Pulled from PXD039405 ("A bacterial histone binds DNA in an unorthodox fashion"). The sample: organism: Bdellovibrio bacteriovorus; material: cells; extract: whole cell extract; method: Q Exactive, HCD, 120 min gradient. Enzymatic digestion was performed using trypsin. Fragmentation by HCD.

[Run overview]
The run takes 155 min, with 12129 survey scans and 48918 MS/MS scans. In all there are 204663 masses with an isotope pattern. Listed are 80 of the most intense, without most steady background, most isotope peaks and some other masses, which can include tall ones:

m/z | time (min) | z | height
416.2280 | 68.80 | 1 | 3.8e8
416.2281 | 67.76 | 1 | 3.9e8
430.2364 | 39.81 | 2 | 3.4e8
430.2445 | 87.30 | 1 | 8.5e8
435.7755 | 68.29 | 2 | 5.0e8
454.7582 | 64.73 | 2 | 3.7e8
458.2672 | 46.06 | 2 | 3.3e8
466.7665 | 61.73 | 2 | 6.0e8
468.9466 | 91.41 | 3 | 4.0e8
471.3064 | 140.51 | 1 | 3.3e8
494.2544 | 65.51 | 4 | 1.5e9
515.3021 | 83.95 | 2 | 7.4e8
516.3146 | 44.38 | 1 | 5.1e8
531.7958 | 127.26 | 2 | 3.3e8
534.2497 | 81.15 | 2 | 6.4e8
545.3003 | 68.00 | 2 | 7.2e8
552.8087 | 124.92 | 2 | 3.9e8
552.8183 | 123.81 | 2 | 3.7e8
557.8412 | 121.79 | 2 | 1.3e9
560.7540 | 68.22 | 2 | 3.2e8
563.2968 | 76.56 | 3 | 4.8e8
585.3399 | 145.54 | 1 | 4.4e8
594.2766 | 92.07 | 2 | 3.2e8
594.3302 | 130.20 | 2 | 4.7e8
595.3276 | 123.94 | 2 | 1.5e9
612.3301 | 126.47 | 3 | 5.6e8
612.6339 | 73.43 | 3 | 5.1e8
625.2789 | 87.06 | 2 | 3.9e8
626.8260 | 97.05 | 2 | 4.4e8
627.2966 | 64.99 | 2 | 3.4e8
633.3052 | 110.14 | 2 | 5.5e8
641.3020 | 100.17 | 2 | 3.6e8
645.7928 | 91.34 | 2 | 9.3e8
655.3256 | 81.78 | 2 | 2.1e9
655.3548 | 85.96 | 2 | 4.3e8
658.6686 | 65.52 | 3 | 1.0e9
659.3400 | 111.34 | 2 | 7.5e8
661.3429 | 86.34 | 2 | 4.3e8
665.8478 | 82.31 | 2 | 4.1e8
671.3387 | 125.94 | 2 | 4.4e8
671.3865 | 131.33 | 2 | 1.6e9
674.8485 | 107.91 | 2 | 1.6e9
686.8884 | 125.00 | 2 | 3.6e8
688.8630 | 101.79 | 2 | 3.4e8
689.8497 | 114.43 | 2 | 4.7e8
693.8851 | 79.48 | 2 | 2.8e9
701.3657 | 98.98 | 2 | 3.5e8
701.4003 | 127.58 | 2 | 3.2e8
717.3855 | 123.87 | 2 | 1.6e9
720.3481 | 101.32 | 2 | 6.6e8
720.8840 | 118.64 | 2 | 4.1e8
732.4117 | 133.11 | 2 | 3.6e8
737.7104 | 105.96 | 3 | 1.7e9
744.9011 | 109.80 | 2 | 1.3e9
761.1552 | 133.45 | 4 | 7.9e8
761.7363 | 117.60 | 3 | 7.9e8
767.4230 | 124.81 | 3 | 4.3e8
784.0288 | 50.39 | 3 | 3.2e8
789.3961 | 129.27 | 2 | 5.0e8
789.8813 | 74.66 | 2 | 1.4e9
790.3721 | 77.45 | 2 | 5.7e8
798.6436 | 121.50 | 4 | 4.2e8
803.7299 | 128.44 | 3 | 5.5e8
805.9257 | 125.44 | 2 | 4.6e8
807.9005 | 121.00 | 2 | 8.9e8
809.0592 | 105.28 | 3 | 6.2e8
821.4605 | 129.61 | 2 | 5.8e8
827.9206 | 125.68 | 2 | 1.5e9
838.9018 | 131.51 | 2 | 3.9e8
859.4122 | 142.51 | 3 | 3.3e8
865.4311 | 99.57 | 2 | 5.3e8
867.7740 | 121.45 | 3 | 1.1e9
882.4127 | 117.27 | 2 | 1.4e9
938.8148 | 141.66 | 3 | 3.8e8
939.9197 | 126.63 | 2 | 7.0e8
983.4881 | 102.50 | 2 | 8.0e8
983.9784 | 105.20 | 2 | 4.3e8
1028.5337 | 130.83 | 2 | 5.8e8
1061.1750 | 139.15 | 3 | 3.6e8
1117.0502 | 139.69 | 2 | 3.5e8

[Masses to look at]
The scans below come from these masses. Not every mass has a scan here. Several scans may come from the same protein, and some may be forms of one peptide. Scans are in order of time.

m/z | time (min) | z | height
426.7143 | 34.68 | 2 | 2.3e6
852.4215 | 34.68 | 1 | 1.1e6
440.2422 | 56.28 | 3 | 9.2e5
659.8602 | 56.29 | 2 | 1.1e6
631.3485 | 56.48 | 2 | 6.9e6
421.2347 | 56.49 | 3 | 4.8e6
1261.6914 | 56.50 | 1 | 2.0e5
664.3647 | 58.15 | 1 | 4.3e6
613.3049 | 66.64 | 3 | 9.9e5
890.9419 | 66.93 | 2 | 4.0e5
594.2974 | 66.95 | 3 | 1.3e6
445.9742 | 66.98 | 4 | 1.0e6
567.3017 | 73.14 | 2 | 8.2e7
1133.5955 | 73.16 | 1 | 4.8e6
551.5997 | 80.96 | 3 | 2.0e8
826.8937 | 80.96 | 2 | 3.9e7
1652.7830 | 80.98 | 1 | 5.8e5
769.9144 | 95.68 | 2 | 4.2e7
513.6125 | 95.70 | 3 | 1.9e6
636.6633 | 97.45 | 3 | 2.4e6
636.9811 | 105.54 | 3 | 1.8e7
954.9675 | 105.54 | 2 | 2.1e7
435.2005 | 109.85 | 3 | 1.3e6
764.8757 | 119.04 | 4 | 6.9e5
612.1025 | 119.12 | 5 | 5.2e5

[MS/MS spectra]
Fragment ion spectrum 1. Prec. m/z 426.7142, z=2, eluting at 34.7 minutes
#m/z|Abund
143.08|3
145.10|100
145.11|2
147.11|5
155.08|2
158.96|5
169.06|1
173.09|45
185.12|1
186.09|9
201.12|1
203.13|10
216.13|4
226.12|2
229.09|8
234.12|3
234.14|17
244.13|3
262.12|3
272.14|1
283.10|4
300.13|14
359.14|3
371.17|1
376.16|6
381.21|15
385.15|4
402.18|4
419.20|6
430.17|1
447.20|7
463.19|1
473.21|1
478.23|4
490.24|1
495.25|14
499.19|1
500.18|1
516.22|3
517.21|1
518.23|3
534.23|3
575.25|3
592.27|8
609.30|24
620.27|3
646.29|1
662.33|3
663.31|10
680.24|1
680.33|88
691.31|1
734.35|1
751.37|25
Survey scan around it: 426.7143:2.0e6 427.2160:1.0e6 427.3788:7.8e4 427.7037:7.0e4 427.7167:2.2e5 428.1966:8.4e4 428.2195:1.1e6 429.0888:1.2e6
Candidate sequences:
1. TAANNFSK 99%
From: Elongation factor G 2 (fusA2, Q6MP77)
Peak annotations:
147.11  y1
234.14  y2
381.21  y3
495.25  y4
609.30  y5
680.33  y6
751.37  y7
173.09  b2
244.13  b3
478.23  y4-NH3
592.27  y5-NH3
662.33  y6-H2O
663.31  y6-NH3
155.08  b2-H2O
226.12  b3-H2O
145.10  a2
216.13  a3
143.08  int(AA)
186.09  int(AN)
229.09  int(NN)
234.12  int(NF-CO)
262.12  int(NF)
300.13  int(ANN)
371.17  int(AANN)
376.16  int(NNF)
447.20  int(ANNF)
463.19  int(NNFS)

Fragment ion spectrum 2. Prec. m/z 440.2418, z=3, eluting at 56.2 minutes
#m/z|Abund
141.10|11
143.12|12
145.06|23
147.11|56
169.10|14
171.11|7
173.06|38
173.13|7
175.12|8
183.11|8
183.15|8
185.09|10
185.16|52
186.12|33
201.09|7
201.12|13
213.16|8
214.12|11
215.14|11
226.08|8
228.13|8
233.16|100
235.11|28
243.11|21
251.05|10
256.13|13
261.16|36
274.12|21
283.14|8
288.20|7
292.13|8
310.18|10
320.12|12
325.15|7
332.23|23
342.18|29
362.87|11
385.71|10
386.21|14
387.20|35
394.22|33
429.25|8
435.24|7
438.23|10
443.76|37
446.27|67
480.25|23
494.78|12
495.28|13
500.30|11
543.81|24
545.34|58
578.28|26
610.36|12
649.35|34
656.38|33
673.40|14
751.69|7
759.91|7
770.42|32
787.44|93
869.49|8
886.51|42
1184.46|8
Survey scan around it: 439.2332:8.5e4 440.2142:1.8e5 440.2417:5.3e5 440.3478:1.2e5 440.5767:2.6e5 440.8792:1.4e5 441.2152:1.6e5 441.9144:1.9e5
Candidate sequences:
1. GDFIVNQVNK(+57.02)K 85%
From: Elongation factor G 2 (fusA2, Q6MP77)
Peak annotations:
147.11  y1
332.23  y2
446.27  y3
545.34  y4
673.40  y5
787.44  y6
394.22  y6++
886.51  y7
443.76  y7++
500.30  y8++
173.06  b2
320.12  b3
429.25  y3-NH3
656.38  y5-NH3
770.42  y6-NH3
385.71  y6-NH3++
869.49  y7-NH3
435.24  y7-NH3++
145.06  a2
292.13  a3
185.16  int(IV-CO)
186.12  int(VN-CO)
213.16  int(IV)
214.12  int(VN)
228.13  int(QV)
233.16  int(FI-CO)
243.11  int(NQ)
261.16  int(FI)
342.18  int(VNQ)

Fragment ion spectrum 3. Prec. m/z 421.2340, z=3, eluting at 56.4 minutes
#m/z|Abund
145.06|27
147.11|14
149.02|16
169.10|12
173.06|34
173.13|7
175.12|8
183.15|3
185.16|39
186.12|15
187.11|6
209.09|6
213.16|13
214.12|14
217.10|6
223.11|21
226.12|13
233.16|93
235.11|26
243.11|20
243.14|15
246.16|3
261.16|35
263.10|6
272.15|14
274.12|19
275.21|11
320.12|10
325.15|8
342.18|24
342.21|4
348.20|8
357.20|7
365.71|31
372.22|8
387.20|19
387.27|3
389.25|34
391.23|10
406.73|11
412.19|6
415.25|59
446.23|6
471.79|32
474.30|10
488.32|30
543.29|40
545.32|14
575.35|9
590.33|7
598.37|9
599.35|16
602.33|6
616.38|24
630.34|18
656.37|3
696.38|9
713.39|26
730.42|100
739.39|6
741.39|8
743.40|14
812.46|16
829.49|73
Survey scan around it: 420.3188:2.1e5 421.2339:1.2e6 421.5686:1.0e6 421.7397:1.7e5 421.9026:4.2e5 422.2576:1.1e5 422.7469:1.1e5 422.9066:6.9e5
Compared with scan 2, this peptide measures about 57.02 Da lighter. Shared peaks include that scan's b2, b3 and y1. Shifted by that mass: scan 2's y2 to 275.21, y3 to 389.25, y4 to 488.32, y5 to 616.38, y6 to 730.42.
Candidate sequences:
1. GDFIVNQVNKK 99%
From: Elongation factor G 2 (fusA2, Q6MP77)
Peak annotations:
147.11  y1
275.21  y2
389.25  y3
488.32  y4
616.38  y5
730.42  y6
365.71  y6++
829.49  y7
415.25  y7++
471.79  y8++
545.32  y9++
173.06  b2
320.12  b3
372.22  y3-NH3
599.35  y5-NH3
713.39  y6-NH3
357.20  y6-NH3++
812.46  y7-NH3
406.73  y7-NH3++
145.06  a2
185.16  int(IV-CO)
186.12  int(VN-CO)
213.16  int(IV)
214.12  int(VN)
233.16  int(FI-CO)
235.11  int(DF-CO)
243.11  int(NQ)
243.14  int(NK)
261.16  int(FI)
263.10  int(DF)
342.18  int(VNQ)
342.21  int(VNK)
Apparently also in the isolation window: VSLPAEAR, charge 2, m/z 421.74; its peaks: y1 175.12, b2 187.11, y2 246.16, y4 446.23, y5 543.29, y6 656.37, y7 743.40

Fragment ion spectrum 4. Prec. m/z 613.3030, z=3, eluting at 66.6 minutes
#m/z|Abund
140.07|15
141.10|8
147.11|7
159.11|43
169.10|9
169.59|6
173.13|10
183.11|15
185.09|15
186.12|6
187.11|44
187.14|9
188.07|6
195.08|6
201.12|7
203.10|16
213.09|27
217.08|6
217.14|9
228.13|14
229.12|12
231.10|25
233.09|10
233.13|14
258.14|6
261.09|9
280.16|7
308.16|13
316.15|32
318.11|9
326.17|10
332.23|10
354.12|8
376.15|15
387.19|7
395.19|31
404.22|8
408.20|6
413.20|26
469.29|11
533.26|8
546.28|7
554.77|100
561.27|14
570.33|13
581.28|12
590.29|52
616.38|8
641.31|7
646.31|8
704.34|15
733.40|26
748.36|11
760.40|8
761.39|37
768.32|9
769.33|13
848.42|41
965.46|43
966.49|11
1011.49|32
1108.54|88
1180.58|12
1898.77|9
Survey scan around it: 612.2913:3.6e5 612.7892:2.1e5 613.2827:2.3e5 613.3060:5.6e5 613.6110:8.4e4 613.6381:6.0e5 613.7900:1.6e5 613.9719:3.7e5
Candidate sequences:
1. ETISVEAPYDYTHK(+57.02)K 55%
2. ETISVEAPYDYTHKK(+57.02) 15%
From: Elongation factor G 2 (fusA2, Q6MP77), if the peptide is right
Peak annotations for the first candidate:
147.11  y1
332.23  y2
469.29  y3
570.33  y4
733.40  y5
848.42  y6
1011.49  y7
1108.54  y8
554.77  y8++
590.29  y9++
704.34  y11++
231.10  b2
581.28  y9-H2O++
646.31  y10-NH3++
213.09  b2-H2O
326.17  b3-H2O
413.20  b4-H2O
641.31  b6-H2O
203.10  a2
141.10  int(AP-CO)
159.11  int(SV-CO)
169.10  int(AP)
173.13  int(IS-CO)
183.11  int(IS-H2O)
187.11  int(SV)
201.12  int(IS)
229.12  int(VE)
316.15  int(SVE)
376.15  int(PYD)
387.19  int(SVEA)

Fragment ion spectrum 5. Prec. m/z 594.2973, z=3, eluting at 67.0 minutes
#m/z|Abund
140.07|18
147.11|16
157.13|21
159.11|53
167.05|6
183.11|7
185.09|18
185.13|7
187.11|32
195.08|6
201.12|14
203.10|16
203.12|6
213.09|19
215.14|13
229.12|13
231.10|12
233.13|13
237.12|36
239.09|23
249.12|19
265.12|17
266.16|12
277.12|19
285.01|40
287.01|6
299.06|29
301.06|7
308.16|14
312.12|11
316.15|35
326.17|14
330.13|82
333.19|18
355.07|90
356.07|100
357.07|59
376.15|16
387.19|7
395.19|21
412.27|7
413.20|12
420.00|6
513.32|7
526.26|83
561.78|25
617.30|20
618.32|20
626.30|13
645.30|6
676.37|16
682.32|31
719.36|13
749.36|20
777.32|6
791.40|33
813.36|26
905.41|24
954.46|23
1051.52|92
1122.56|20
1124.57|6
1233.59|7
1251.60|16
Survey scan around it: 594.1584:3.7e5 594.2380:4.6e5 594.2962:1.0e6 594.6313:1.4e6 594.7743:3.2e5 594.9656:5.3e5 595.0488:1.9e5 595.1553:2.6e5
Candidate sequences:
1. ETISVEAPYDYTHKK 99%
From: Elongation factor G 2 (fusA2, Q6MP77)
Peak annotations:
147.11  y1
412.27  y3
513.32  y4
676.37  y5
791.40  y6
954.46  y7
1051.52  y8
526.26  y8++
1122.56  y9
561.78  y9++
1251.60  y10
626.30  y10++
719.36  y12++
231.10  b2
1233.59  y10-H2O
617.30  y10-H2O++
213.09  b2-H2O
326.17  b3-H2O
413.20  b4-H2O
203.10  a2
316.15  int(SVE)
376.15  int(PYD)
387.19  int(SVEA)
777.32  int(PYDYTH)

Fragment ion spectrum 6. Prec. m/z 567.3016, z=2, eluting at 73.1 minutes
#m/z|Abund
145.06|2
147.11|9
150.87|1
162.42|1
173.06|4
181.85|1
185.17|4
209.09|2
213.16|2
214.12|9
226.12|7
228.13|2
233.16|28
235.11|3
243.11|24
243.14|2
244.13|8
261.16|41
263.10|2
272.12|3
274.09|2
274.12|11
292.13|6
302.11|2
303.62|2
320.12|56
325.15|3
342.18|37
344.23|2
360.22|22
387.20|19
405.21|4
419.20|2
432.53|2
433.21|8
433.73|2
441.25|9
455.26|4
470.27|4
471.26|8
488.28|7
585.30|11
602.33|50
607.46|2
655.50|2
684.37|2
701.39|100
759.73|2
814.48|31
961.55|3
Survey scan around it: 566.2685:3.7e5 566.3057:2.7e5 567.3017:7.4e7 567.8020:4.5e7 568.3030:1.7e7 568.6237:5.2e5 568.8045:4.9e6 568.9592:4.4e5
Compared with scan 3, the neutral mass is about 128.09 Da lighter. The peaks in common include scan 3's b2, b3 and y1. Shifted by that mass: that scan's y3 to 261.16 (y2 here), y4 to 360.22 (y3 here), y5 to 488.28 (y4 here), y6 to 602.33 (y5 here), y7 to 701.39 (y6 here).
Candidate sequences:
1. GDFIVNQVNK 99%
From: Elongation factor G 2 (fusA2, Q6MP77)
Peak annotations:
147.11  y1
261.16  y2
360.22  y3
488.28  y4
602.33  y5
701.39  y6
814.48  y7
961.55  y8
173.06  b2
320.12  b3
433.21  b4
243.14  y2-H2O
244.13  y2-NH3
470.27  y4-H2O
471.26  y4-NH3
585.30  y5-NH3
684.37  y6-NH3
302.11  b3-H2O
145.06  a2
292.13  a3
405.21  a4
185.17  int(IV-CO)
213.16  int(IV)
214.12  int(VN)
228.13  int(QV)
235.11  int(DF-CO)
243.11  int(NQ)
263.10  int(DF)
342.18  int(VNQ)
441.25  int(VNQV)
455.26  int(IVNQ)

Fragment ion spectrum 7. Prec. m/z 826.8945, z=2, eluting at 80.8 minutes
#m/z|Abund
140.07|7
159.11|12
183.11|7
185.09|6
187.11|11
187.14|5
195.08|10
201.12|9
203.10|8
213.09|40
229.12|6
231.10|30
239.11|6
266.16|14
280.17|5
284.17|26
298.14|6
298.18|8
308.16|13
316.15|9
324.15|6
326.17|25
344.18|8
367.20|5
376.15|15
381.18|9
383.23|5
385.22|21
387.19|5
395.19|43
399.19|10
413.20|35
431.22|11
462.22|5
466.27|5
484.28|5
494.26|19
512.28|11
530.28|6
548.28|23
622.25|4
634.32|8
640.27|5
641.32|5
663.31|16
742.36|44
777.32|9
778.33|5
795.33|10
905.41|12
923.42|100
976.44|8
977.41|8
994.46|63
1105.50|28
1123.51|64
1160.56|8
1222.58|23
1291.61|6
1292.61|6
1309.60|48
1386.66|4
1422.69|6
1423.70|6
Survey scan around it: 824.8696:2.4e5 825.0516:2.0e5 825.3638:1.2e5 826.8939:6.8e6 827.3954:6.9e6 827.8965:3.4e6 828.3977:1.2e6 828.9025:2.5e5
Compared with scan 5, the neutral mass is about 128.10 Da lighter. The peaks in common include that scan's b2. Moved by the same mass: that scan's y3 to 284.17 (y2 here), y4 to 385.22 (y3 here), y5 to 548.28 (y4 here), y6 to 663.31 (y5 here), y8 to 923.42 (y7 here).
Candidate sequences:
1. ETISVEAPYDYTHK 99%
From: Elongation factor G 2 (fusA2, Q6MP77)
Peak annotations:
284.17  y2
385.22  y3
548.28  y4
663.31  y5
923.42  y7
462.22  y7++
994.46  y8
1123.51  y9
1222.58  y10
1309.60  y11
1422.69  y12
231.10  b2
344.18  b3
431.22  b4
530.28  b5
1105.50  b10
266.16  y2-H2O
367.20  y3-H2O
905.41  y7-H2O
976.44  y8-H2O
1291.61  y11-H2O
213.09  b2-H2O
326.17  b3-H2O
413.20  b4-H2O
512.28  b5-H2O
641.32  b6-H2O
203.10  a2
159.11  int(SV-CO)
183.11  int(IS-H2O)
187.11  int(SV)
201.12  int(IS)
229.12  int(VE)
239.11  int(TH)
298.14  int(EAP)
316.15  int(SVE)
376.15  int(PYD)
387.19  int(SVEA)
640.27  int(PYDYT)
777.32  int(PYDYTH)
1292.61  y11-H2O isotope
1423.70  y12 isotope

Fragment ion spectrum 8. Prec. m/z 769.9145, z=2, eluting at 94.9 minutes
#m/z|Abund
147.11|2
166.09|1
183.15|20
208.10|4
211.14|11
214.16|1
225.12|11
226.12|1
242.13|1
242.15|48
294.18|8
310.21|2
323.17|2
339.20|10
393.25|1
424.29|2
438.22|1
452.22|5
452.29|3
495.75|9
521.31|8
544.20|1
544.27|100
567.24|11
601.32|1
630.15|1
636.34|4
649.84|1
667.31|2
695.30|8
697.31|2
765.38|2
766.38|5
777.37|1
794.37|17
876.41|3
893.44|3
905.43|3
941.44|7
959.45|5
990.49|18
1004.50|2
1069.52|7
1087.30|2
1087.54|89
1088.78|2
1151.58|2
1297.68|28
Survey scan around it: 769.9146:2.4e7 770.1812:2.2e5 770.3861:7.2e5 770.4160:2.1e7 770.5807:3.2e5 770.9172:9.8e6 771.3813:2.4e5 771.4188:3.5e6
Candidate sequences:
1. IQPLPPQEDGAVFK 99%
From: Elongation factor G 2 (fusA2, Q6MP77)
Peak annotations:
147.11  y1
294.18  y2
393.25  y3
521.31  y5
636.34  y6
765.38  y7
893.44  y8
990.49  y9
495.75  y9++
1087.54  y10
544.27  y10++
1297.68  y12
242.15  b2
339.20  b3
452.29  b4
876.41  y8-NH3
438.22  y8-H2O++
1069.52  y10-H2O
225.12  b2-NH3
214.16  a2
424.29  a4
183.15  int(PL-CO)
211.14  int(PL)
323.17  int(PPQ)
452.22  int(PPQE)
567.24  int(PPQED)

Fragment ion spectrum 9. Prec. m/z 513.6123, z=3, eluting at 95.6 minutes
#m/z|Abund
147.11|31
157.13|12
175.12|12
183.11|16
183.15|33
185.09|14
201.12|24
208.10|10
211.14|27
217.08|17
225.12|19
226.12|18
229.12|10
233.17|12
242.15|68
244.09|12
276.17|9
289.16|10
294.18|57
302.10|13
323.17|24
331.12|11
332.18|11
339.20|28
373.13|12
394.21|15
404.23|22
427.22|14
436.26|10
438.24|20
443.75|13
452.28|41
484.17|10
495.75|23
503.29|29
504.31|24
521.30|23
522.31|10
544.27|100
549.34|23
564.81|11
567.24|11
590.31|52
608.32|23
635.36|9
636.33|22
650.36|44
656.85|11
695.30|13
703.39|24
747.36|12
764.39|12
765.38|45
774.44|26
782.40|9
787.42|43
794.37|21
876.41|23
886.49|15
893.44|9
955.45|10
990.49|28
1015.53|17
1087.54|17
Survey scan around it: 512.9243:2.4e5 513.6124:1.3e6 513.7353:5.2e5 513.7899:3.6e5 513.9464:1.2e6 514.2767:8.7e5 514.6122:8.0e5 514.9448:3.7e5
Same neutral mass as scan 8, at another charge. The peaks in common include scan 8's y5, y6, y7, y8, y9, y9++, y10 and y10++.
Candidate sequences:
1. IQPLPPQEDGAVFK 99%
From: Elongation factor G 2 (fusA2, Q6MP77)
Peak annotations:
147.11  y1
294.18  y2
521.30  y5
636.33  y6
765.38  y7
893.44  y8
990.49  y9
495.75  y9++
1087.54  y10
544.27  y10++
242.15  b2
339.20  b3
452.28  b4
549.34  b5
276.17  y2-H2O
747.36  y7-H2O
876.41  y8-NH3
225.12  b2-NH3
183.15  int(PL-CO)
211.14  int(PL)
226.12  int(QP)
244.09  int(DGA)
302.10  int(EDG)
323.17  int(PPQ)
373.13  int(QED)
436.26  int(QPLP)
567.24  int(PPQED)

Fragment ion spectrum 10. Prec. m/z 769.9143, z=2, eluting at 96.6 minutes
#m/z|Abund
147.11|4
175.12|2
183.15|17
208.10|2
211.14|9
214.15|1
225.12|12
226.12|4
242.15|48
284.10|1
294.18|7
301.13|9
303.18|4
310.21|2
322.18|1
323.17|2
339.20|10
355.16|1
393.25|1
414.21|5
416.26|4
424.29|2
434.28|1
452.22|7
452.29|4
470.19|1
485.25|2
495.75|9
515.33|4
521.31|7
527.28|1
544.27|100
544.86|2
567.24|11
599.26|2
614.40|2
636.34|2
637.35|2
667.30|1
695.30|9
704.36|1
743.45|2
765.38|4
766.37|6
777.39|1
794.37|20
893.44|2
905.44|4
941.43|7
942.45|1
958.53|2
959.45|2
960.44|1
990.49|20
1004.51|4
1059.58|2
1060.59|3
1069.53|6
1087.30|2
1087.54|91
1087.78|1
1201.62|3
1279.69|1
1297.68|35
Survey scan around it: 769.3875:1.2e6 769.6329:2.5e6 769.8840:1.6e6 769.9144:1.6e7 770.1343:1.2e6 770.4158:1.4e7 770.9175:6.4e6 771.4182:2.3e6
The same precursor as scan 8, but 2 min later. Shared peaks include that scan's y6, y7, y8, y9, y9++, y10, y10++ and y12.
Candidate sequences:
1. IQPLPPQEDGAVFK 99%
From: Elongation factor G 2 (fusA2, Q6MP77)
Peak annotations:
147.11  y1
294.18  y2
393.25  y3
521.31  y5
636.34  y6
765.38  y7
893.44  y8
990.49  y9
495.75  y9++
1087.54  y10
544.27  y10++
1297.68  y12
242.15  b2
339.20  b3
452.29  b4
1069.53  y10-H2O
225.12  b2-NH3
322.18  b3-NH3
434.28  b4-H2O
214.15  a2
424.29  a4
183.15  int(PL-CO)
211.14  int(PL)
226.12  int(QP)
323.17  int(PPQ)
355.16  int(PQE)
452.22  int(PPQE)
470.19  int(PQED)
567.24  int(PPQED)

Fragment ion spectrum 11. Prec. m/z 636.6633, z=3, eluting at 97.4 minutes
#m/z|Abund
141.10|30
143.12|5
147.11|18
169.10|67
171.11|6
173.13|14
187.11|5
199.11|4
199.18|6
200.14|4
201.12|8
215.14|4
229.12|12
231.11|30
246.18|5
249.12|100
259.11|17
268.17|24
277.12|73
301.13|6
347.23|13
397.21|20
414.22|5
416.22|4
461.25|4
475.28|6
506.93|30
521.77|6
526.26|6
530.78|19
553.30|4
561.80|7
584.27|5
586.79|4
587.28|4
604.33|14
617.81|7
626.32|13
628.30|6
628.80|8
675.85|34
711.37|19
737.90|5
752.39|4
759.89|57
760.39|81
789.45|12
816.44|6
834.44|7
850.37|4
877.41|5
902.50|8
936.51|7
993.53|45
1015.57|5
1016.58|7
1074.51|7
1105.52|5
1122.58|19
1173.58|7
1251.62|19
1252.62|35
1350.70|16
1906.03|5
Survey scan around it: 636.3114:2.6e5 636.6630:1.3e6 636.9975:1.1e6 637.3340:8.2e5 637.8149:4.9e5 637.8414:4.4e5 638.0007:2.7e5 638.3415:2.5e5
Candidate sequences:
1. EFIPAVEEGFK(+57.02)EQTVK 90%
From: Elongation factor G 2 (fusA2, Q6MP77)
Peak annotations:
147.11  y1
246.18  y2
347.23  y3
475.28  y4
604.33  y5
789.45  y6
936.51  y7
993.53  y8
1122.58  y9
561.80  y9++
1251.62  y10
626.32  y10++
1350.70  y11
675.85  y11++
711.37  y12++
759.89  y13++
506.93  y13+++
816.44  y14++
277.12  b2
617.81  y10-NH3++
259.11  b2-H2O
249.12  a2
141.10  int(PA-CO)
143.12  int(AV-CO)
169.10  int(PA)
171.11  int(AV)
173.13  int(TV-CO)
201.12  int(TV)
229.12  int(VE)
268.17  int(PAV)
397.21  int(PAVE)
760.39  y13++ isotope

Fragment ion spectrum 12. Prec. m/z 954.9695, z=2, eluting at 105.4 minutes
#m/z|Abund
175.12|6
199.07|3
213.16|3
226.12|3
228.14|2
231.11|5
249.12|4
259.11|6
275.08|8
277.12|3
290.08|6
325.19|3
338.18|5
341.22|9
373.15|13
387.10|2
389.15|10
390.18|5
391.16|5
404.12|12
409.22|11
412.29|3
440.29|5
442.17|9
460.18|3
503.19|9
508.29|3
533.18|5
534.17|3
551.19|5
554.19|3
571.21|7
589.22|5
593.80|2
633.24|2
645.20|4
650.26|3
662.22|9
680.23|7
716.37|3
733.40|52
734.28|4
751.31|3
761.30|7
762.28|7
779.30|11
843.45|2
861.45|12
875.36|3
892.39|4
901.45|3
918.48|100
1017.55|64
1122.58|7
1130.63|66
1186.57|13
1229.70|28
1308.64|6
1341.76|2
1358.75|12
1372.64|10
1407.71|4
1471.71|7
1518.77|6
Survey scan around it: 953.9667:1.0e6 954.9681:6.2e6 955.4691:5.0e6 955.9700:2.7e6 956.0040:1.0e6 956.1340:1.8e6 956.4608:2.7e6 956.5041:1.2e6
Candidate sequences:
1. EFNC(+57.02)EVIVGQPQVAYR 99%
From: Elongation factor G 2 (fusA2, Q6MP77)
Peak annotations:
175.12  y1
338.18  y2
409.22  y3
508.29  y4
733.40  y6
861.45  y7
918.48  y8
1017.55  y9
1130.63  y10
1229.70  y11
1358.75  y12
1518.77  y13
277.12  b2
391.16  b3
551.19  b4
680.23  b5
779.30  b6
892.39  b7
716.37  y6-NH3
901.45  y8-NH3
259.11  b2-H2O
373.15  b3-H2O
533.18  b4-H2O
662.22  b5-H2O
761.30  b6-H2O
762.28  b6-NH3
875.36  b7-NH3
249.12  a2
751.31  a6
213.16  int(VI)
226.12  int(QP)
275.08  int(NC(+57.02))
290.08  int(C(+57.02)E)
325.19  int(PQV)
389.15  int(C(+57.02)EV)
404.12  int(NC(+57.02)E)
503.19  int(NC(+57.02)EV)

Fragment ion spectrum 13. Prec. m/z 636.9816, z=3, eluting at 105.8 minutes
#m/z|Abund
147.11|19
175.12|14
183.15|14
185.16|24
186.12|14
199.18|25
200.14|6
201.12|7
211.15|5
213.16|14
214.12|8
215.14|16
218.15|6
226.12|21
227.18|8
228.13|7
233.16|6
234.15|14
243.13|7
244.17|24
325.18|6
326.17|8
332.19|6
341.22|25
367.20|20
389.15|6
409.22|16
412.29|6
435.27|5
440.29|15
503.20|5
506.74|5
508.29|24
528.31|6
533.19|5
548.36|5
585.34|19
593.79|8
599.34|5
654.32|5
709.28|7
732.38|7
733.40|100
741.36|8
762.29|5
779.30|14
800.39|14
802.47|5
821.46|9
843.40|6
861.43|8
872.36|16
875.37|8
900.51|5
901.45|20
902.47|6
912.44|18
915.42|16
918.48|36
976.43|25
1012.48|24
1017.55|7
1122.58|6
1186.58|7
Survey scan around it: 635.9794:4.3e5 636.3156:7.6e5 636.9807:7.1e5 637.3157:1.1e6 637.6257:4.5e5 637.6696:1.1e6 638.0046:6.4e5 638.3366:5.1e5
The same neutral mass as scan 12, in a different charge state and at about the same time. The peaks in common include that scan's b6, y1, y3, y4, y6, y8 and y9.
Candidate sequences:
1. EFNC(+57.02)EVIVGQPQVAYR 90%
From: Elongation factor G 2 (fusA2, Q6MP77)
Peak annotations:
175.12  y1
409.22  y3
508.29  y4
733.40  y6
367.20  y6++
918.48  y8
1017.55  y9
779.30  b6
901.45  y8-NH3
533.19  b4-H2O
325.18  int(PQV)
389.15  int(C(+57.02)EV)

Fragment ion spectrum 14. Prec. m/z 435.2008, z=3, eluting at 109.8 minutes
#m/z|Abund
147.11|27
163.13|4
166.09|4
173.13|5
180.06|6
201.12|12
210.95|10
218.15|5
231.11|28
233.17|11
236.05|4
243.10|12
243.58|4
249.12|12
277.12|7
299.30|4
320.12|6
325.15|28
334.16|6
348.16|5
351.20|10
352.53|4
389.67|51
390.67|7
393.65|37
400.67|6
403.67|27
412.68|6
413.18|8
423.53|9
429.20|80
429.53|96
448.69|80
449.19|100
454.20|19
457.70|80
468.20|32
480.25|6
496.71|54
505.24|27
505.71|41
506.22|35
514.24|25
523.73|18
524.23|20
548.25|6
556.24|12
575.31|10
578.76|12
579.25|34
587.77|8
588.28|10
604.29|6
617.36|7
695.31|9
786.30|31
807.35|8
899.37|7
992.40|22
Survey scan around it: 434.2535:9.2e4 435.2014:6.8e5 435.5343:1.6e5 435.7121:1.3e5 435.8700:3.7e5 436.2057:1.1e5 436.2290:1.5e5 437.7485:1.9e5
Against scan 11, the neutral mass is about 604.39 Da lighter. The peaks in common include scan 11's b2 and y1. Shifted by that mass, divided by the ion's charge: scan 11's y13++ to 457.70 (y8++ here), y14++ to 514.24 (y9++ here).
Candidate sequences:
1. EFIPAVEEGFK and a calcium ion in place of two protons (+37.947 Da), position not fixed by the fragments 90%
From: Elongation factor G 2 (fusA2, Q6MP77)
Peak annotations:
147.11  y1
351.20  y3
480.25  y4
457.70  y8++
514.24  y9++
587.77  y10++
277.12  b2
400.67  y7-NH3++
448.69  y8-H2O++
449.19  y8-NH3++
505.24  y9-H2O++
992.40  b9-H2O
249.12  a2
429.20  parent-H2O+++
429.53  parent-NH3+++
588.28  y10++ isotope

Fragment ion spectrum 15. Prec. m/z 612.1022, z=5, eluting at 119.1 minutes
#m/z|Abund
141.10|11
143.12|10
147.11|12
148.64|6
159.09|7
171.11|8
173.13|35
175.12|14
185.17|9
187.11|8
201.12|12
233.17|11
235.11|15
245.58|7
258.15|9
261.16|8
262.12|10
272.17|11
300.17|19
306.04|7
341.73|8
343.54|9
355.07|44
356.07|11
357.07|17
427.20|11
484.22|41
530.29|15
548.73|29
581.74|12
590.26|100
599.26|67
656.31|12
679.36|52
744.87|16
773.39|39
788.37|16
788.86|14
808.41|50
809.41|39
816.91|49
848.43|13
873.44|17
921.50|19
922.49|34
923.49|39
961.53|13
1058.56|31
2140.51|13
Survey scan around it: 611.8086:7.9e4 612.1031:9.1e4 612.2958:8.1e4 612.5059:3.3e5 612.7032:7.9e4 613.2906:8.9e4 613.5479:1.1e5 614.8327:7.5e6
Candidate sequences:
1. VHRDEESNETIISGMGELHLEIYVER at M+1 99%
From: Elongation factor G 2 (fusA2, Q6MP77)
Peak annotations:
175.12  y1
808.41  y6
921.50  y7
1058.56  y8
679.36  y11++
744.87  y12++
773.39  y13++
816.91  y14++
873.44  y15++
427.20  b7++
484.22  b8++
548.73  b9++
599.26  b10++
590.26  b10-H2O++
173.13  int(IS-CO)
201.12  int(IS)
258.15  int(ISG)

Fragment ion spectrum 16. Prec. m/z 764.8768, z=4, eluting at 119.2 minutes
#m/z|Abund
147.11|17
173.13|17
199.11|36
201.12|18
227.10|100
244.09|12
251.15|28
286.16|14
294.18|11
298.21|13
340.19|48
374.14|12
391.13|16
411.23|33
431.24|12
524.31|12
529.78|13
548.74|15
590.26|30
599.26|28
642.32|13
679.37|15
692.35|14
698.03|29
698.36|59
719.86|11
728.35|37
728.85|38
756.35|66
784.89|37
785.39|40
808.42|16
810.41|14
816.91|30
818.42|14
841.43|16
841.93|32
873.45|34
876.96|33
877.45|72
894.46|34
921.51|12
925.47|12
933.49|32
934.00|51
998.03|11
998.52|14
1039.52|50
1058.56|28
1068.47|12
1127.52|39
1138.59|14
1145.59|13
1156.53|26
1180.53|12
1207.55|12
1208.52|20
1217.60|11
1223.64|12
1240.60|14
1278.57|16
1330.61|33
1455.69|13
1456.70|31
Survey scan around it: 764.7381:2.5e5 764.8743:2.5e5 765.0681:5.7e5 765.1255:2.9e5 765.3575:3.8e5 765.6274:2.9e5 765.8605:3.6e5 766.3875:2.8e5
Candidate sequences:
1. VHRDEESNETIISGMGELHLEIYVER at M+1 90%
From: Elongation factor G 2 (fusA2, Q6MP77)
Peak annotations:
679.37  y5
340.19  y5++
808.42  y6
921.51  y7
1058.56  y8
529.78  y8++
816.91  y14++
873.45  y15++
1145.59  y20++
548.74  b9++
599.26  b10++
286.16  y2-H2O
590.26  b10-H2O++
1180.53  b21-NH3++

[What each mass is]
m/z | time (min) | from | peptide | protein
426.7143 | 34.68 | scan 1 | TAANNFSK | fusA2
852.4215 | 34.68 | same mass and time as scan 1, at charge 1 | TAANNFSK | fusA2
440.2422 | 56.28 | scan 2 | GDFIVNQVNK(+57.02)K | fusA2
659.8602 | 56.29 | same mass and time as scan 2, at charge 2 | GDFIVNQVNK(+57.02)K | fusA2
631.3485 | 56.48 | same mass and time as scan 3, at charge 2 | GDFIVNQVNKK | fusA2
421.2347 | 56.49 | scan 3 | GDFIVNQVNKK | fusA2
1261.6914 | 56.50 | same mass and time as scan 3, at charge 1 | GDFIVNQVNKK | fusA2
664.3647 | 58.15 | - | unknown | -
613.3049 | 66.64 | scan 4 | ETISVEAPYDYTHK(+57.02)K (uncertain) | fusA2, if the peptide is right
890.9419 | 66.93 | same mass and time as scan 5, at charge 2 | ETISVEAPYDYTHKK | fusA2
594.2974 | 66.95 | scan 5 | ETISVEAPYDYTHKK | fusA2
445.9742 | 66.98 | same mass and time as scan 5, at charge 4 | ETISVEAPYDYTHKK | fusA2
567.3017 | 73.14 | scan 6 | GDFIVNQVNK | fusA2
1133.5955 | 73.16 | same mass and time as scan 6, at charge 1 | GDFIVNQVNK | fusA2
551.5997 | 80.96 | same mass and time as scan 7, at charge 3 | ETISVEAPYDYTHK | fusA2
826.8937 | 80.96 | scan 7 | ETISVEAPYDYTHK | fusA2
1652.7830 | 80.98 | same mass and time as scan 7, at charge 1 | ETISVEAPYDYTHK | fusA2
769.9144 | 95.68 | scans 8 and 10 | IQPLPPQEDGAVFK | fusA2
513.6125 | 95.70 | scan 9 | IQPLPPQEDGAVFK | fusA2
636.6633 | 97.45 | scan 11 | EFIPAVEEGFK(+57.02)EQTVK | fusA2
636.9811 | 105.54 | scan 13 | EFNC(+57.02)EVIVGQPQVAYR | fusA2
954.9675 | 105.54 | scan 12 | EFNC(+57.02)EVIVGQPQVAYR | fusA2
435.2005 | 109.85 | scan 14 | EFIPAVEEGFK, carrying a calcium ion in place of two protons (+37.947 Da) at an undetermined site | fusA2
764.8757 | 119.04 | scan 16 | VHRDEESNETIISGMGELHLEIYVER at M+1 | fusA2
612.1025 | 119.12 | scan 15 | VHRDEESNETIISGMGELHLEIYVER at M+1 | fusA2

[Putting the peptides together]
- Scans 1, 2, 3, 5, 6, 7, 8, 9, 10, 11, 12, 13, 14, 15 and 16: 10 peptides of Elongation factor G 2 (fusA2, Q6MP77). These scans cover residues 339-349, 418-425, 439-464, 468-498, 513-526 and 539-554 of its 702 residues. Scan 4 may belong here too.